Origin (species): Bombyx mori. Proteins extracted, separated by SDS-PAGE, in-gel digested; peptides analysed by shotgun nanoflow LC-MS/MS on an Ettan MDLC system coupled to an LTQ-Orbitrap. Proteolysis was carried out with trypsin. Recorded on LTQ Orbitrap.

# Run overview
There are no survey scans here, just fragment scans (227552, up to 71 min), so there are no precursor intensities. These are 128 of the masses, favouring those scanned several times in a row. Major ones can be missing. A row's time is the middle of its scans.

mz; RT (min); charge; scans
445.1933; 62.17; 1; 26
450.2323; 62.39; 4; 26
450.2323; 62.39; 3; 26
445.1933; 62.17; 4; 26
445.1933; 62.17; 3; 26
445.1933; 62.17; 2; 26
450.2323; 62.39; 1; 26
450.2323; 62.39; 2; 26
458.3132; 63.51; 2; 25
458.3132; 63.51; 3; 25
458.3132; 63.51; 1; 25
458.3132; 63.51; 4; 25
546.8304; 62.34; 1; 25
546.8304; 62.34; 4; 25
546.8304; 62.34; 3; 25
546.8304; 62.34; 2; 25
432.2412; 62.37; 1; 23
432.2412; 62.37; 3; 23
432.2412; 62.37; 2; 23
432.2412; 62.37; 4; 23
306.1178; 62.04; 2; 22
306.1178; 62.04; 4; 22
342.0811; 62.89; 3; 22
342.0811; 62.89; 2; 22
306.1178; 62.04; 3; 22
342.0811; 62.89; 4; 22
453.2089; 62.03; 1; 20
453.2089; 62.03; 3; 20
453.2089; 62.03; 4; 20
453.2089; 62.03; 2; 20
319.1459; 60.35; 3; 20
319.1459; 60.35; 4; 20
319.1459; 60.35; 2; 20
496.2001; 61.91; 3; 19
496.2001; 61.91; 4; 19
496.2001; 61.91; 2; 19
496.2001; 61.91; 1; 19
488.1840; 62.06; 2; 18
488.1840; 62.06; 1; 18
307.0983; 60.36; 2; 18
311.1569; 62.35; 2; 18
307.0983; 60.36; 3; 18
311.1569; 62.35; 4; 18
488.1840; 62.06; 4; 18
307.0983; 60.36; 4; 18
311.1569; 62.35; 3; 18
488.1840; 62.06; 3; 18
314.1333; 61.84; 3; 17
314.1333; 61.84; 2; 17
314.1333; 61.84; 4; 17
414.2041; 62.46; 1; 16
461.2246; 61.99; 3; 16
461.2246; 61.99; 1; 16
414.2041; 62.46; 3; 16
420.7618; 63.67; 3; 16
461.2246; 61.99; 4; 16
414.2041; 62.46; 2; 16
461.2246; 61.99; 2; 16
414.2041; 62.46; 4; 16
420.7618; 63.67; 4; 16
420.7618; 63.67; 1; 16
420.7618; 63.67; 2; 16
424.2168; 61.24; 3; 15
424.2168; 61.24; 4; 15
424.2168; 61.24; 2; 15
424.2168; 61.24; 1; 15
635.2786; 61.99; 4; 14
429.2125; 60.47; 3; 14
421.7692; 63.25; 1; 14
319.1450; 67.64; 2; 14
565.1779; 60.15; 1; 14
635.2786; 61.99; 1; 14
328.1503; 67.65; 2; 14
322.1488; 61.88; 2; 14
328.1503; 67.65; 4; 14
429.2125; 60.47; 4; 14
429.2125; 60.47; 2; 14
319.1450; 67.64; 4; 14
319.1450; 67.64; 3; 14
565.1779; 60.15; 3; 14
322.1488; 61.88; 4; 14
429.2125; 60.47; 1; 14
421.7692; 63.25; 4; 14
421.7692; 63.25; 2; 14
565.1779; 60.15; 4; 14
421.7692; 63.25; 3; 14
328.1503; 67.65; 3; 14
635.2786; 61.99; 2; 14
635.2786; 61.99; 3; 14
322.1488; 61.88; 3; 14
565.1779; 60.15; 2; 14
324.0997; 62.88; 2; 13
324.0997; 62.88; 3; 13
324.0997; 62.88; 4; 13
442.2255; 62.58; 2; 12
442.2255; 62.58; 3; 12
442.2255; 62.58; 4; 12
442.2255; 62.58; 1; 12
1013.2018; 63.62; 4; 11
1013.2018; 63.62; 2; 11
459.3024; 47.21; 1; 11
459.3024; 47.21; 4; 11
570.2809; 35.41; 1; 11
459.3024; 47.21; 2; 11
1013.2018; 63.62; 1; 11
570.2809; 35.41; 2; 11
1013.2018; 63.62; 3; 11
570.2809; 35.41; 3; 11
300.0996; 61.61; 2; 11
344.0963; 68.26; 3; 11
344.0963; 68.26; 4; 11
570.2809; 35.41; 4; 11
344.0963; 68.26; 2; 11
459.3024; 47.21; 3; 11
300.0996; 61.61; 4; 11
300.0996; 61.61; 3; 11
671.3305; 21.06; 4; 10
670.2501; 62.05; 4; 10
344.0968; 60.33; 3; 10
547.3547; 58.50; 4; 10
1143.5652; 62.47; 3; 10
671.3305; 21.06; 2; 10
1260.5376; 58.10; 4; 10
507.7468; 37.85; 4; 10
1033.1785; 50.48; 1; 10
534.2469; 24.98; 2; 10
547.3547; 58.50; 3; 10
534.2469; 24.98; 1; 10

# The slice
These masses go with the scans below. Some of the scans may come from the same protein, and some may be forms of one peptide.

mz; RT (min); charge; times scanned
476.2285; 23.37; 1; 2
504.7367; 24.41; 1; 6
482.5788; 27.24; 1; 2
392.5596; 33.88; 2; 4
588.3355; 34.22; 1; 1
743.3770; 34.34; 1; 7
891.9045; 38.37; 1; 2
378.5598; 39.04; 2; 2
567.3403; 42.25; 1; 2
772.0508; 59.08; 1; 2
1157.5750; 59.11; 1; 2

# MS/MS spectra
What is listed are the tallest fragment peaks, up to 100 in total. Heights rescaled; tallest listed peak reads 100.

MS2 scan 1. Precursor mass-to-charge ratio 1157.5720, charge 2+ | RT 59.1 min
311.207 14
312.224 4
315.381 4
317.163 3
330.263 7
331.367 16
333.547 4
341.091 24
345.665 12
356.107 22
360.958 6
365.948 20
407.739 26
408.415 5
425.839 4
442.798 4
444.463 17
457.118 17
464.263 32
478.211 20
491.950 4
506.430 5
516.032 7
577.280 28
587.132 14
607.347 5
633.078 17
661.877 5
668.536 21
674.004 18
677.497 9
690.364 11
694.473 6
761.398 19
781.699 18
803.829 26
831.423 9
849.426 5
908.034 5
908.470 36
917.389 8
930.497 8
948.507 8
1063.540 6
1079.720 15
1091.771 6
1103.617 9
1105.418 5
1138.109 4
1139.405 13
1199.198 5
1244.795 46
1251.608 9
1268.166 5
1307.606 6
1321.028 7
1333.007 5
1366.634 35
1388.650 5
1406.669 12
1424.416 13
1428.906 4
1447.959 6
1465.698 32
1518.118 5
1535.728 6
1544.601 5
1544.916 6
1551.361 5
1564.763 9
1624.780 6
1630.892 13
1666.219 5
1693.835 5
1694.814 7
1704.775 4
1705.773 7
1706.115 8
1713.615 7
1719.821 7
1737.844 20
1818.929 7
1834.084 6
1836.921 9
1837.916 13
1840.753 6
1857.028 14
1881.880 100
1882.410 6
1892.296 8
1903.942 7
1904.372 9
Call: TFLSTAQ[Deamidated]VVDDQ[Deamidated]VFAIVSDEK, probability 95%
Peak labels:
y(8)	908.470
y(12)	1366.634
y(13)	1465.698
y(5)	577.280
b(16)	1737.844
y(4)	478.211
y(7)	761.398
b(17) isotope	1837.916
b(13)	1406.669
y(6)	690.364
b(8)-H2O	831.423
b(17)	1836.921
y(14)	1564.763
y(11)	1251.608
b(9)-H2O	930.497
b(9)	948.507
b(17)-H2O	1818.929
b(16)-H2O	1719.821
b(12)	1307.606
b(15)	1624.780
b(14)-H2O	1535.728
b(10)	1063.540
b(8)	849.426
b(13)-H2O	1388.650
y(15)	1693.835

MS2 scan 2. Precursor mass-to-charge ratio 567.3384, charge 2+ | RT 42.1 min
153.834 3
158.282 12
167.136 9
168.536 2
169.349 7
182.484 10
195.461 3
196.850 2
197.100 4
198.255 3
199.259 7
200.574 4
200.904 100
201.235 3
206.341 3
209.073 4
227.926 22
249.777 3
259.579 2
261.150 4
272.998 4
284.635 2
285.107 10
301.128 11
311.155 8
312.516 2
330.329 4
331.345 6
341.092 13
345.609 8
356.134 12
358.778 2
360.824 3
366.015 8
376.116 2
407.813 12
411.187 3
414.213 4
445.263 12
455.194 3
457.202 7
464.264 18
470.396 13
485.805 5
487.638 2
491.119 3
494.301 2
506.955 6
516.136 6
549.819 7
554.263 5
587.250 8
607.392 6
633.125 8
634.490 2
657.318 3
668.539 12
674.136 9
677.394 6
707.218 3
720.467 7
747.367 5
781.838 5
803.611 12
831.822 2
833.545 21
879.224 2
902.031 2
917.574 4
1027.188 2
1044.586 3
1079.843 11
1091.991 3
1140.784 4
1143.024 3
Call: YHLLIFLSK, probability 90%
Peak labels:
y(7)	833.545
b(2)	301.128
y(6)	720.467
y(5)	607.392
y(8)++	485.805
b(3)	414.213
y(4)	494.301

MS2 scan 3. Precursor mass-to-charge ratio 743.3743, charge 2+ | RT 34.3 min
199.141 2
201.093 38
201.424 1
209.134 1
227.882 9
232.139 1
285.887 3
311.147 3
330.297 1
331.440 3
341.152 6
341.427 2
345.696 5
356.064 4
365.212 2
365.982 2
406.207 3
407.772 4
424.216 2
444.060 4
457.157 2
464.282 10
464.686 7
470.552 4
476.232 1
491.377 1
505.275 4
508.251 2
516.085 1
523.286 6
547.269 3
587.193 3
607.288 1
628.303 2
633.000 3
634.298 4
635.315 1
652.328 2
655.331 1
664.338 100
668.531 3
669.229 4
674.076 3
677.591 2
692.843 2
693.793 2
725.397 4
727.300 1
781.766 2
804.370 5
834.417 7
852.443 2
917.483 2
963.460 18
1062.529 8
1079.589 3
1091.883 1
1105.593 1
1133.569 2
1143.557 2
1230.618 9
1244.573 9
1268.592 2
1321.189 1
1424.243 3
Call: TGPPAVEVTSAEQ[Deamidated]AK, probability 95%
Peak labels:
y(13)++	664.338
y(9)	963.460
y(12)	1230.618
y(10)	1062.529
y(8)	834.417
b(6)	523.286
b(6)-H2O	505.275
y(6)	634.298
b(5)-H2O	406.207
y(5)	547.269
b(7)	652.328
y(11)	1133.569
b(5)	424.216
y(14)++	692.843
b(9)	852.443
b(13)	1268.592
y(4)	476.232
y(13)-H2O++	655.331

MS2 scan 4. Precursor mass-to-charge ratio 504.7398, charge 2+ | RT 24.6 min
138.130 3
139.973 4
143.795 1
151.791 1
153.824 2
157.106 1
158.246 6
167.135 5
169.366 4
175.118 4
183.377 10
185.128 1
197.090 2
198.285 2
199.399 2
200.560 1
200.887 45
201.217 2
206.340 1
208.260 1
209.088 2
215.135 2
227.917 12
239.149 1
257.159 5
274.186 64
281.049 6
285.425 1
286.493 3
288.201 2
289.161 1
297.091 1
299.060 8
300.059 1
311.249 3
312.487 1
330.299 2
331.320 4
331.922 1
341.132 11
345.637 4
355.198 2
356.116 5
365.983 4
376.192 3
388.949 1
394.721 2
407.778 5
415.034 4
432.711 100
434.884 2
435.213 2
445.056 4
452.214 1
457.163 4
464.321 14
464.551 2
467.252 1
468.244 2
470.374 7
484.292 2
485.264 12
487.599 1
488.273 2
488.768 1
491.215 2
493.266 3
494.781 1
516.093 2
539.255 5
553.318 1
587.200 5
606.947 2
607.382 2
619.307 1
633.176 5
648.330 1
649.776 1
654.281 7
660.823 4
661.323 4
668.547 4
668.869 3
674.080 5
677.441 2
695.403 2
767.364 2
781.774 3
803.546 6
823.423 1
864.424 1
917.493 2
Call: GSPIDYSGGR, probability 99%
Peak labels:
y(8)++	432.711
y(6)	654.281
y(5)	539.255
y(1)	175.118
y(4)	376.192
y(7)	767.364
b(4)	355.198
y(8)	864.424
y(3)	289.161
b(5)-H2O	452.214
y(1)-H2O	157.106

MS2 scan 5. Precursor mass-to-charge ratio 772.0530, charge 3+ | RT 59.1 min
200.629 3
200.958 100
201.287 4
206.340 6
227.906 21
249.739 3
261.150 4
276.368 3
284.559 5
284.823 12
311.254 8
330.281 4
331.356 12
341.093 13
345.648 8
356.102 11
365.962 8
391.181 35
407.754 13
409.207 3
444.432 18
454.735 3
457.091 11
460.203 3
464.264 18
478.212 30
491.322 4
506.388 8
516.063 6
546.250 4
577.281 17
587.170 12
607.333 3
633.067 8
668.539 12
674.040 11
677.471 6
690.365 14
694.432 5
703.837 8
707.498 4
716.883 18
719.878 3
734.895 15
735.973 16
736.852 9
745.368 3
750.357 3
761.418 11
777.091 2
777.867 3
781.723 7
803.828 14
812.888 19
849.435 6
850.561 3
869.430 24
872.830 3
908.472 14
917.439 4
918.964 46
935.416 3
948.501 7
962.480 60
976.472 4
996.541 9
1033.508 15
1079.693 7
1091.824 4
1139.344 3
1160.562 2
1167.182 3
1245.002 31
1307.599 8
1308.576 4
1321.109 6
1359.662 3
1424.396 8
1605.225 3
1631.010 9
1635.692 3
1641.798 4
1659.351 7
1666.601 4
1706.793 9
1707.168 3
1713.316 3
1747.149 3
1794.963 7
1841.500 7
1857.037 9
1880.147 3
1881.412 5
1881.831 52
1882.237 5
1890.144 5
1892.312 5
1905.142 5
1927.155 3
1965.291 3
The same neutral mass as scan 1, in a different charge state and at about the same time. Recurring here: scan 1's b(8), b(9), b(12), y(4), y(5), y(6) and y(8).
Call: TFLSTAQ[Deamidated]VVDDQ[Deamidated]VFAIVSDEK, probability 90%
Peak labels:
y(3)	391.181
y(4)	478.212
y(5)	577.281
y(19)++	1033.508
y(6)	690.365
y(8)	908.472
b(12)	1307.599
b(9)	948.501
b(8)	849.435
b(7)	750.357
y(8)++	454.735
y(4)-H2O	460.203

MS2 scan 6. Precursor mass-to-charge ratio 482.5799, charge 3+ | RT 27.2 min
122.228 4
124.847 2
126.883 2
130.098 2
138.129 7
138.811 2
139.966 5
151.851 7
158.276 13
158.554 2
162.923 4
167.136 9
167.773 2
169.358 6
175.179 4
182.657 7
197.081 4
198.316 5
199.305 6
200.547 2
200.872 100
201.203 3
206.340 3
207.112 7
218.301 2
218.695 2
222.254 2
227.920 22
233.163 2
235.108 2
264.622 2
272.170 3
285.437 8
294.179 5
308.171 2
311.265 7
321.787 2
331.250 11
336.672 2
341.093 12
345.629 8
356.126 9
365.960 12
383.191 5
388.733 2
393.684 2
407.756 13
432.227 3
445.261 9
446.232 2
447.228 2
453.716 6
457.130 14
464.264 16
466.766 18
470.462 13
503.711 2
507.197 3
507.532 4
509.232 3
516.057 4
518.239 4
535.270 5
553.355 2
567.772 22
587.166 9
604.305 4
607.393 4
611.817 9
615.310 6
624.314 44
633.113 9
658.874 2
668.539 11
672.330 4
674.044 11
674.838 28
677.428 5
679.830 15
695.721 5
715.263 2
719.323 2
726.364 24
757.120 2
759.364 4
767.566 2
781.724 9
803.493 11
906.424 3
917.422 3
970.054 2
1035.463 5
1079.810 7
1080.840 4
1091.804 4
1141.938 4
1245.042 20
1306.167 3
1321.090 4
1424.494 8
Call: PTIVEFSHETASK, probability 99%
Peak labels:
y(11)++	624.314
y(12)++	674.838
y(10)++	567.772
y(8)++	453.716
y(11)-H2O++	615.310
b(3)-H2O	294.179
y(9)	1035.463
y(5)	535.270
y(9)++	518.239
y(7)	759.364
y(6)	672.330
y(8)	906.424
y(9)-H2O++	509.232
y(6)++	336.672
b(8)-H2O++	447.228

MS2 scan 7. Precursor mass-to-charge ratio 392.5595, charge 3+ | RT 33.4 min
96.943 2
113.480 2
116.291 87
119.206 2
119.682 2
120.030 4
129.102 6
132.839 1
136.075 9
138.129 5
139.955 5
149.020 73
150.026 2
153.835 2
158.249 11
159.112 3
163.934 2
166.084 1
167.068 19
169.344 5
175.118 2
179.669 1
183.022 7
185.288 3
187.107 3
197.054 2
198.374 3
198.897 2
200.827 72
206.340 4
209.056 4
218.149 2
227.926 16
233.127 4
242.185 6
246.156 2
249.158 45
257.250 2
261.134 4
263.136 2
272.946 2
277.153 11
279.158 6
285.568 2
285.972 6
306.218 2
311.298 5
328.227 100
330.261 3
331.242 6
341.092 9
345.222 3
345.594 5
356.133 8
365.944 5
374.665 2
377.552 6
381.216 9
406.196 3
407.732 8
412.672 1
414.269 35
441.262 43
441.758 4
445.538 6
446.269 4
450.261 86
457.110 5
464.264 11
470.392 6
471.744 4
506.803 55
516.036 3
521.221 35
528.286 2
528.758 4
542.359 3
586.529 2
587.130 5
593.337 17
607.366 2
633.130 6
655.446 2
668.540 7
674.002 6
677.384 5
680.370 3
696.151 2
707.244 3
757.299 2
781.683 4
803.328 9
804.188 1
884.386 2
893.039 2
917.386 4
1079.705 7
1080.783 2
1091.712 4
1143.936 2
Call: YLEDLKPVAK, probability 99%
Peak labels:
y(6)++	328.227
y(8)++	450.261
y(9)++	506.803
a(2)	249.158
y(4)	414.269
b(4)	521.221
b(2)	277.153
Imm-Y	136.075
y(1)-H2O	129.102
internal-LK	242.185
y(3)++	159.112
y(5)	542.359
b(3)	406.196
y(6)	655.446
y(2)	218.149

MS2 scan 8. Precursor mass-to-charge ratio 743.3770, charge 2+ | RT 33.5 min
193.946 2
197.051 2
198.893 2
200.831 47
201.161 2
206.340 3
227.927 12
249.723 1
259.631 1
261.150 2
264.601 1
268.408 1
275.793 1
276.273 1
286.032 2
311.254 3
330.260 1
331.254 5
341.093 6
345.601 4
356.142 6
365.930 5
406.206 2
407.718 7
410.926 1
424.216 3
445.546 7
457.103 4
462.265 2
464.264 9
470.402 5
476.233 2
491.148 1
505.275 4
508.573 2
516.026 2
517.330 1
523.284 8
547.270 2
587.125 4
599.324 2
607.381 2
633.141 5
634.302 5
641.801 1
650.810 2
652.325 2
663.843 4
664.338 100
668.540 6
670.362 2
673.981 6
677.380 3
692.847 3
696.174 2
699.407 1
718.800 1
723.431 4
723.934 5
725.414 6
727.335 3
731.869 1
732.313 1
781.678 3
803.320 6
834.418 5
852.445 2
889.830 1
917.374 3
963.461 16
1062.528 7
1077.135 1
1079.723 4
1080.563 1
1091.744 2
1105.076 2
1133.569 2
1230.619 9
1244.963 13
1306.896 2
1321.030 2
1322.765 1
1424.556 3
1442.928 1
The same precursor as scan 3. Shared peaks include scan 3's y(6), y(8), y(9), y(10), y(11), y(12), y(13)++ and y(14)++.
Call: TGPPAVEVTSAEQ[Deamidated]AK, probability 95%
Peak labels:
y(13)++	664.338
y(9)	963.461
y(12)	1230.619
b(6)	523.284
y(10)	1062.528
y(8)	834.418
y(6)	634.302
b(6)-H2O	505.275
b(5)	424.216
y(14)++	692.847
y(11)	1133.569
b(7)	652.325
y(5)	547.270
y(4)	476.233
b(5)-H2O	406.206
b(9)	852.445

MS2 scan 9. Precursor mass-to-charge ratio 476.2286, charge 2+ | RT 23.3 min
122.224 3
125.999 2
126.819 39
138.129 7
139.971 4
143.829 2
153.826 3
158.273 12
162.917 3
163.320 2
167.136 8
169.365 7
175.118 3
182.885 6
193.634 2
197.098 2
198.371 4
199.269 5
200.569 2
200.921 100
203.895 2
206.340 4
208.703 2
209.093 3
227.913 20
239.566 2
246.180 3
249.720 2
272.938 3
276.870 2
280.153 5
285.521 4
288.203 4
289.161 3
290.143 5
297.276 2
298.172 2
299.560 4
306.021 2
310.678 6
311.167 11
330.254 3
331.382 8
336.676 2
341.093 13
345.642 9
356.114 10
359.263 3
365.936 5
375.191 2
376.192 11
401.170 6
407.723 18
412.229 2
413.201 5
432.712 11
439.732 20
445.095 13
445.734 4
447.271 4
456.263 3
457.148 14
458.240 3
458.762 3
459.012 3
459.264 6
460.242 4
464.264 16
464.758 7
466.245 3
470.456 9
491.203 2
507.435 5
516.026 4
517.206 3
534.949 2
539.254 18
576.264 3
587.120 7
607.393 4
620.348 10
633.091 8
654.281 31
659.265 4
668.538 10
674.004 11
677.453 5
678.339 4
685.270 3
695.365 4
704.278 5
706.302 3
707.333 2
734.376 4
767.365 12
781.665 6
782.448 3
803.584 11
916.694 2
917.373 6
Compared with scan 4, this peptide measures about 57.02 Da lighter. Recurring here: that scan's y(1), y(3), y(4), y(5), y(6), y(7) and y(8)++. Moved by the same mass: scan 4's b(4) to 298.172 (b(3) here).
Call: SPIDYSGGR, probability 90%
Peak labels:
y(6)	654.281
y(5)	539.254
y(7)	767.365
y(8)++	432.712
y(4)	376.192
b(4)	413.201
y(3)	289.161
y(1)	175.118
b(5)	576.264
b(3)	298.172

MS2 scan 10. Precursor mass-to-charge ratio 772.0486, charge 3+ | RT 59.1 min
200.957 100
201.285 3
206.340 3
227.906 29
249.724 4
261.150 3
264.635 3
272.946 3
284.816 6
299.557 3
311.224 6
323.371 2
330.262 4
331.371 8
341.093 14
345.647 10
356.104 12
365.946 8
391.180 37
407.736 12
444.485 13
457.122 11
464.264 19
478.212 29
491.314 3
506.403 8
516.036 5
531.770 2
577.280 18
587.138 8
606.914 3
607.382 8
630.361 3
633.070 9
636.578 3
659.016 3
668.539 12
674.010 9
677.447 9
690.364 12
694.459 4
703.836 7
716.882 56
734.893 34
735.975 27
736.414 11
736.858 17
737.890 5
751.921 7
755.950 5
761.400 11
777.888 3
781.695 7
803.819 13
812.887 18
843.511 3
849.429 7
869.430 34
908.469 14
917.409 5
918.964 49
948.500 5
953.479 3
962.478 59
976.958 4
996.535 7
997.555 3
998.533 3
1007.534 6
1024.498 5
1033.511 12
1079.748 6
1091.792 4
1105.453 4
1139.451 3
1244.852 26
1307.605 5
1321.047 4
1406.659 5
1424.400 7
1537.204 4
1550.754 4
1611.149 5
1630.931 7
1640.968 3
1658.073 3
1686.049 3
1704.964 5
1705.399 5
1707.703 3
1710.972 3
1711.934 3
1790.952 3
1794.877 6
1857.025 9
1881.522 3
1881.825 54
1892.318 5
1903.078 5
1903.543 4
Same neutral mass as scan 1, at another charge and at about the same time. The peaks in common include scan 1's b(9), b(12), b(13), y(4), y(5), y(6), y(7) and y(8).
Call: TFLSTAQ[Deamidated]VVDDQ[Deamidated]VFAIVSDEK, probability 95%
Peak labels:
y(3)	391.180
y(4)	478.212
y(5)	577.280
y(8)	908.469
y(6)	690.364
y(19)++	1033.511
y(7)	761.400
b(8)	849.429
y(9)	1007.534
b(13)	1406.659
b(12)	1307.605
b(9)	948.500
y(19)-H2O++	1024.498
y(18)++	976.958

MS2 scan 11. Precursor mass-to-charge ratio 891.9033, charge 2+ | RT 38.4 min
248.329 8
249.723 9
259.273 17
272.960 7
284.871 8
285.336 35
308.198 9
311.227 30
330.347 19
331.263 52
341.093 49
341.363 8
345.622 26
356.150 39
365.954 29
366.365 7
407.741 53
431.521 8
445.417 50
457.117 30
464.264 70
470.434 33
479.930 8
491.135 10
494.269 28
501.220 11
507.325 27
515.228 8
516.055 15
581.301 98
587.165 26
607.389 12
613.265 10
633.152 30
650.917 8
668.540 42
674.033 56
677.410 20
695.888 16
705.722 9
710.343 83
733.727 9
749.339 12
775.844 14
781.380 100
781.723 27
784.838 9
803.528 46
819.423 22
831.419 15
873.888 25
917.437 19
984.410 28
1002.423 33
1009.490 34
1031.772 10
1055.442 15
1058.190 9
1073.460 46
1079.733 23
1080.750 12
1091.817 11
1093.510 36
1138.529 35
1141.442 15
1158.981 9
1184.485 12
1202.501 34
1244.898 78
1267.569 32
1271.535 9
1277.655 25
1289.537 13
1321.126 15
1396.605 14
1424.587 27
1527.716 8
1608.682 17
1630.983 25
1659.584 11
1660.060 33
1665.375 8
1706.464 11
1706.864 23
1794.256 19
Call: VDATQ[Deamidated]EQ[Deamidated]DLAESYGVR, probability 99%
Peak labels:
y(7)	781.380
y(5)	581.301
y(6)	710.343
b(10)	1073.460
y(10)	1138.529
b(11)	1202.501
y(9)	1009.490
b(9)	1002.423
y(11)	1267.569
y(4)	494.269
b(9)-H2O	984.410
b(15)	1608.682
b(10)-H2O	1055.442
y(14)-H2O++	775.844
y(12)	1396.605
b(12)	1289.537
b(11)-H2O	1184.485
y(13)++	749.339

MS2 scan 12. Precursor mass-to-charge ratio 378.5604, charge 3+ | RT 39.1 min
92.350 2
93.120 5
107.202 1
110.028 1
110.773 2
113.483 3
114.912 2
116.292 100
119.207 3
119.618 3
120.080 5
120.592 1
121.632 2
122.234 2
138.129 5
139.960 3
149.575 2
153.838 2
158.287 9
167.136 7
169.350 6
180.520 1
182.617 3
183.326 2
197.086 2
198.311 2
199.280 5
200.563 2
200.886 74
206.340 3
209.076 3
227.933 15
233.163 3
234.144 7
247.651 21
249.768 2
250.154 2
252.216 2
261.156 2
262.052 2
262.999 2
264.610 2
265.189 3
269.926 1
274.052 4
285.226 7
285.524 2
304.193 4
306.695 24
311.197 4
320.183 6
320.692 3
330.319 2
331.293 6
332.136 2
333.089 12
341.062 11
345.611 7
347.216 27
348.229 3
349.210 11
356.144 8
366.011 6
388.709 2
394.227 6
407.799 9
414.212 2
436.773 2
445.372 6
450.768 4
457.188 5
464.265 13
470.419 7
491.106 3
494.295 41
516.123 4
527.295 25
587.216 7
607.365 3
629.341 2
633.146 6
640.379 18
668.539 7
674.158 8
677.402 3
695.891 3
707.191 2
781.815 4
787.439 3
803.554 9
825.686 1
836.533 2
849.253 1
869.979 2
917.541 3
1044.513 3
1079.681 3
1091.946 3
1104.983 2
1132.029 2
Call: YHLLIFLSK, probability 80%
Peak labels:
y(4)	494.295
b(4)	527.295
y(4)++	247.651
b(5)	640.379
y(2)	234.144
b(6)++	394.227
Imm-F	120.080
y(5)++	304.193
b(7)++	450.768
b(5)++	320.692
b(6)	787.439
b(3)	414.212

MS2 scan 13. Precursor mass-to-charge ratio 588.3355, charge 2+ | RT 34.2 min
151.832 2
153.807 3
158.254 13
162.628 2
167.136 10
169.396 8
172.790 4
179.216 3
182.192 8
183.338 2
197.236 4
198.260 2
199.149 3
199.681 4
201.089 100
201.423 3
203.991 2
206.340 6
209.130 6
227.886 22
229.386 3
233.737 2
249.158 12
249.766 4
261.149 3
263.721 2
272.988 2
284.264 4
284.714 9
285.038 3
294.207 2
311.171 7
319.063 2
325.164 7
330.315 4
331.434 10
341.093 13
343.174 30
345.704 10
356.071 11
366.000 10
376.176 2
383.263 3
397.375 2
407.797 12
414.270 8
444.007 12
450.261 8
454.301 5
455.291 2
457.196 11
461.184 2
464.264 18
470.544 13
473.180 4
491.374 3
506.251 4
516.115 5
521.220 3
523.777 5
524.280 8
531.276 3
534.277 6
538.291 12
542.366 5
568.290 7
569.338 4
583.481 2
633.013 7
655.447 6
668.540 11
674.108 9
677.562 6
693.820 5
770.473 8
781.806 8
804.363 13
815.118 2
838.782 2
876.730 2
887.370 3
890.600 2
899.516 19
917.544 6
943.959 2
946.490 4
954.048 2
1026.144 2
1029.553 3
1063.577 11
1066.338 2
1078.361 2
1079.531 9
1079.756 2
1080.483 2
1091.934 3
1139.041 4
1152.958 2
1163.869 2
The same neutral mass as scan 7, at another charge. The peaks in common include that scan's b(4), y(4), y(5), y(6) and y(8)++.
Call: YLEDLKPVAK, probability 90%
Peak labels:
y(8)	899.516
a(2)	249.158
y(7)	770.473
y(4)	414.270
y(8)++	450.261
y(6)	655.447
y(5)	542.366
b(4)	521.220
b(9)	1029.553

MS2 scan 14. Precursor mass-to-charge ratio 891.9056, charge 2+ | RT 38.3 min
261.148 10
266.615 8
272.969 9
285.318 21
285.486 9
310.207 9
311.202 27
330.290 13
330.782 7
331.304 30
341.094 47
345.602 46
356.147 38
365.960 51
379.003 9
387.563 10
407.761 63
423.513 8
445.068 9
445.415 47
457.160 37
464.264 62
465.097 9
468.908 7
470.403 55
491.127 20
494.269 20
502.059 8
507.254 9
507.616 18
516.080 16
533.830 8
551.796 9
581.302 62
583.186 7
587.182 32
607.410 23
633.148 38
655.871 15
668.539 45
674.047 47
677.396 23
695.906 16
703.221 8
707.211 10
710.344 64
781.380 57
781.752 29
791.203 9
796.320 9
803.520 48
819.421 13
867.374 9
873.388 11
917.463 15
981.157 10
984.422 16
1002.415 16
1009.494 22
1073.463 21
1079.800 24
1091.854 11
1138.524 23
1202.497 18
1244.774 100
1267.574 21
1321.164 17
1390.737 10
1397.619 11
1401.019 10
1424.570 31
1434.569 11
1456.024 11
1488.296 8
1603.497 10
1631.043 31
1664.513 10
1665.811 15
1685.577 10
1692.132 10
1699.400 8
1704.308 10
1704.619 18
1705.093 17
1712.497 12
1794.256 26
The same precursor as scan 11 and at about the same time. Shared peaks include that scan's b(11), y(4), y(5), y(6), y(7), y(9), y(10) and y(11).
Call: VDATQ[Deamidated]EQ[Deamidated]DLAESYGVR, probability 85%
Peak labels:
y(6)	710.344
y(5)	581.302
y(7)	781.380
y(10)	1138.524
y(9)	1009.494
y(11)	1267.574
b(10)	1073.463
y(4)	494.269
b(11)	1202.497
b(9)	1002.415

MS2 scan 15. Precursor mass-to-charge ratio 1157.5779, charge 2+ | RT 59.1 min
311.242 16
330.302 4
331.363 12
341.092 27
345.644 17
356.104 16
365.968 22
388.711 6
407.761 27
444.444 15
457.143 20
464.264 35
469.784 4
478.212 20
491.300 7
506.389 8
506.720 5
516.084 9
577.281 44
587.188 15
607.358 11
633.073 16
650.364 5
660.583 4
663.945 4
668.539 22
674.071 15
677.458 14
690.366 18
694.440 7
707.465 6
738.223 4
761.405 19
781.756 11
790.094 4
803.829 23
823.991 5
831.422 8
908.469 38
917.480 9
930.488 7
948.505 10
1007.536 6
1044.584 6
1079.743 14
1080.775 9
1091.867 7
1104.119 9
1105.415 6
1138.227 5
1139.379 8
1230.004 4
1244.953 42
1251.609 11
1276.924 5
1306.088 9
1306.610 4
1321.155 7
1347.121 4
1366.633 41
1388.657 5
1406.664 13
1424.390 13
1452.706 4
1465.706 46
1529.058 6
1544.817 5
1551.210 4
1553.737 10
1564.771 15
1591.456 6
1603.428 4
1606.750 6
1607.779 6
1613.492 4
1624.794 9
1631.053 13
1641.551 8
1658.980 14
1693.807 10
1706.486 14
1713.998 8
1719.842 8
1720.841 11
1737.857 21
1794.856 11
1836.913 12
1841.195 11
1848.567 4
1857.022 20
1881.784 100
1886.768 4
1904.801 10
The same neutral mass as scan 5, in a different charge state and at about the same time. Recurring here: scan 5's b(9), y(4), y(5), y(6) and y(8).
Call: TFLSTAQ[Deamidated]VVDDQ[Deamidated]VFAIVSDEK, probability 85%
Peak labels:
y(13)	1465.706
y(5)	577.281
y(12)	1366.633
y(8)	908.469
b(16)	1737.857
y(4)	478.212
y(7)	761.405
y(6)	690.366
y(14)	1564.771
b(13)	1406.664
b(17)	1836.913
y(11)	1251.609
b(16)-NH3	1720.841
b(14)	1553.737
y(15)	1693.807
b(9)	948.505
b(8)-H2O	831.422
b(16)-H2O	1719.842
b(9)-H2O	930.488
b(15)-H2O	1606.750
y(9)	1007.536
b(13)-H2O	1388.657

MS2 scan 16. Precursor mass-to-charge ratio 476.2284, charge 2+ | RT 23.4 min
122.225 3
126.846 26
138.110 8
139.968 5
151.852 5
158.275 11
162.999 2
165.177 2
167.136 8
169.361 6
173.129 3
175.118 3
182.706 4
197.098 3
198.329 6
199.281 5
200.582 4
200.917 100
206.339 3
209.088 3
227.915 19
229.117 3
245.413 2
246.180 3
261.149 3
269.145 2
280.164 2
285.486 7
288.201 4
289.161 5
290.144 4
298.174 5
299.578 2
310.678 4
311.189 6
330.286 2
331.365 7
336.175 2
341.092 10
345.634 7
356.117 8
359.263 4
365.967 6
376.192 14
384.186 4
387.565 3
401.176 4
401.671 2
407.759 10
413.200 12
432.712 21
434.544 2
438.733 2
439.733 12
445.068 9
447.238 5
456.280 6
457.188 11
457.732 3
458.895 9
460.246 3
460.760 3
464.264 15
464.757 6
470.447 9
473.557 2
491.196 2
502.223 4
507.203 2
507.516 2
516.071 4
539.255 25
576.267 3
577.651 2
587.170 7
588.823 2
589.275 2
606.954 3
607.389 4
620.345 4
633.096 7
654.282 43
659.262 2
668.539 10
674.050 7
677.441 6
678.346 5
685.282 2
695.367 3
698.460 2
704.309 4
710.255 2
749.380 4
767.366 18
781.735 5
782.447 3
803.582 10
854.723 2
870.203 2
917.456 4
The same precursor as scan 9 and at about the same time. Recurring here: that scan's b(5), y(1), y(3), y(4), y(5), y(6), y(7) and y(8)++.
Call: SPIDYSGGR, probability 99%
Peak labels:
y(6)	654.282
y(5)	539.255
y(8)++	432.712
y(7)	767.366
y(4)	376.192
b(4)	413.200
y(3)	289.161
b(3)	298.174
y(7)++	384.186
b(5)	576.267
y(1)	175.118
b(3)-H2O	280.164

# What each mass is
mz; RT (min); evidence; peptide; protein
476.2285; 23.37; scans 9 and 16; SPIDYSGGR; PDI
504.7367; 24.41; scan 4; GSPIDYSGGR; PDI
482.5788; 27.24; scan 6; PTIVEFSHETASK; PDI
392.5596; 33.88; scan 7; YLEDLKPVAK; PDI
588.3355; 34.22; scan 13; YLEDLKPVAK; PDI
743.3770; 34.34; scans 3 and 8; TGPPAVEVTSAEQ[Deamidated]AK; PDI
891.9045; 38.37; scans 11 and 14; VDATQ[Deamidated]EQ[Deamidated]DLAESYGVR; PDI
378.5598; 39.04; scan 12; YHLLIFLSK (uncertain); PDI, if the peptide is right
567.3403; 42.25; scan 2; YHLLIFLSK; PDI
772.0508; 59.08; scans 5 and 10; TFLSTAQ[Deamidated]VVDDQ[Deamidated]VFAIVSDEK; PDI
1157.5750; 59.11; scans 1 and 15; TFLSTAQ[Deamidated]VVDDQ[Deamidated]VFAIVSDEK; PDI

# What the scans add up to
- Scans 1, 2, 3, 4, 5, 6, 7, 8, 9, 10, 11, 13, 14, 15 and 16: 8 peptides of Protein disulfide-isomerase (PDI, Q9GPH2). These scans cover residues 82-97, 108-117, 130-144, 168-188, 233-245, 253-261 and 269-278 of its 494 residues. Scan 12 may belong here too.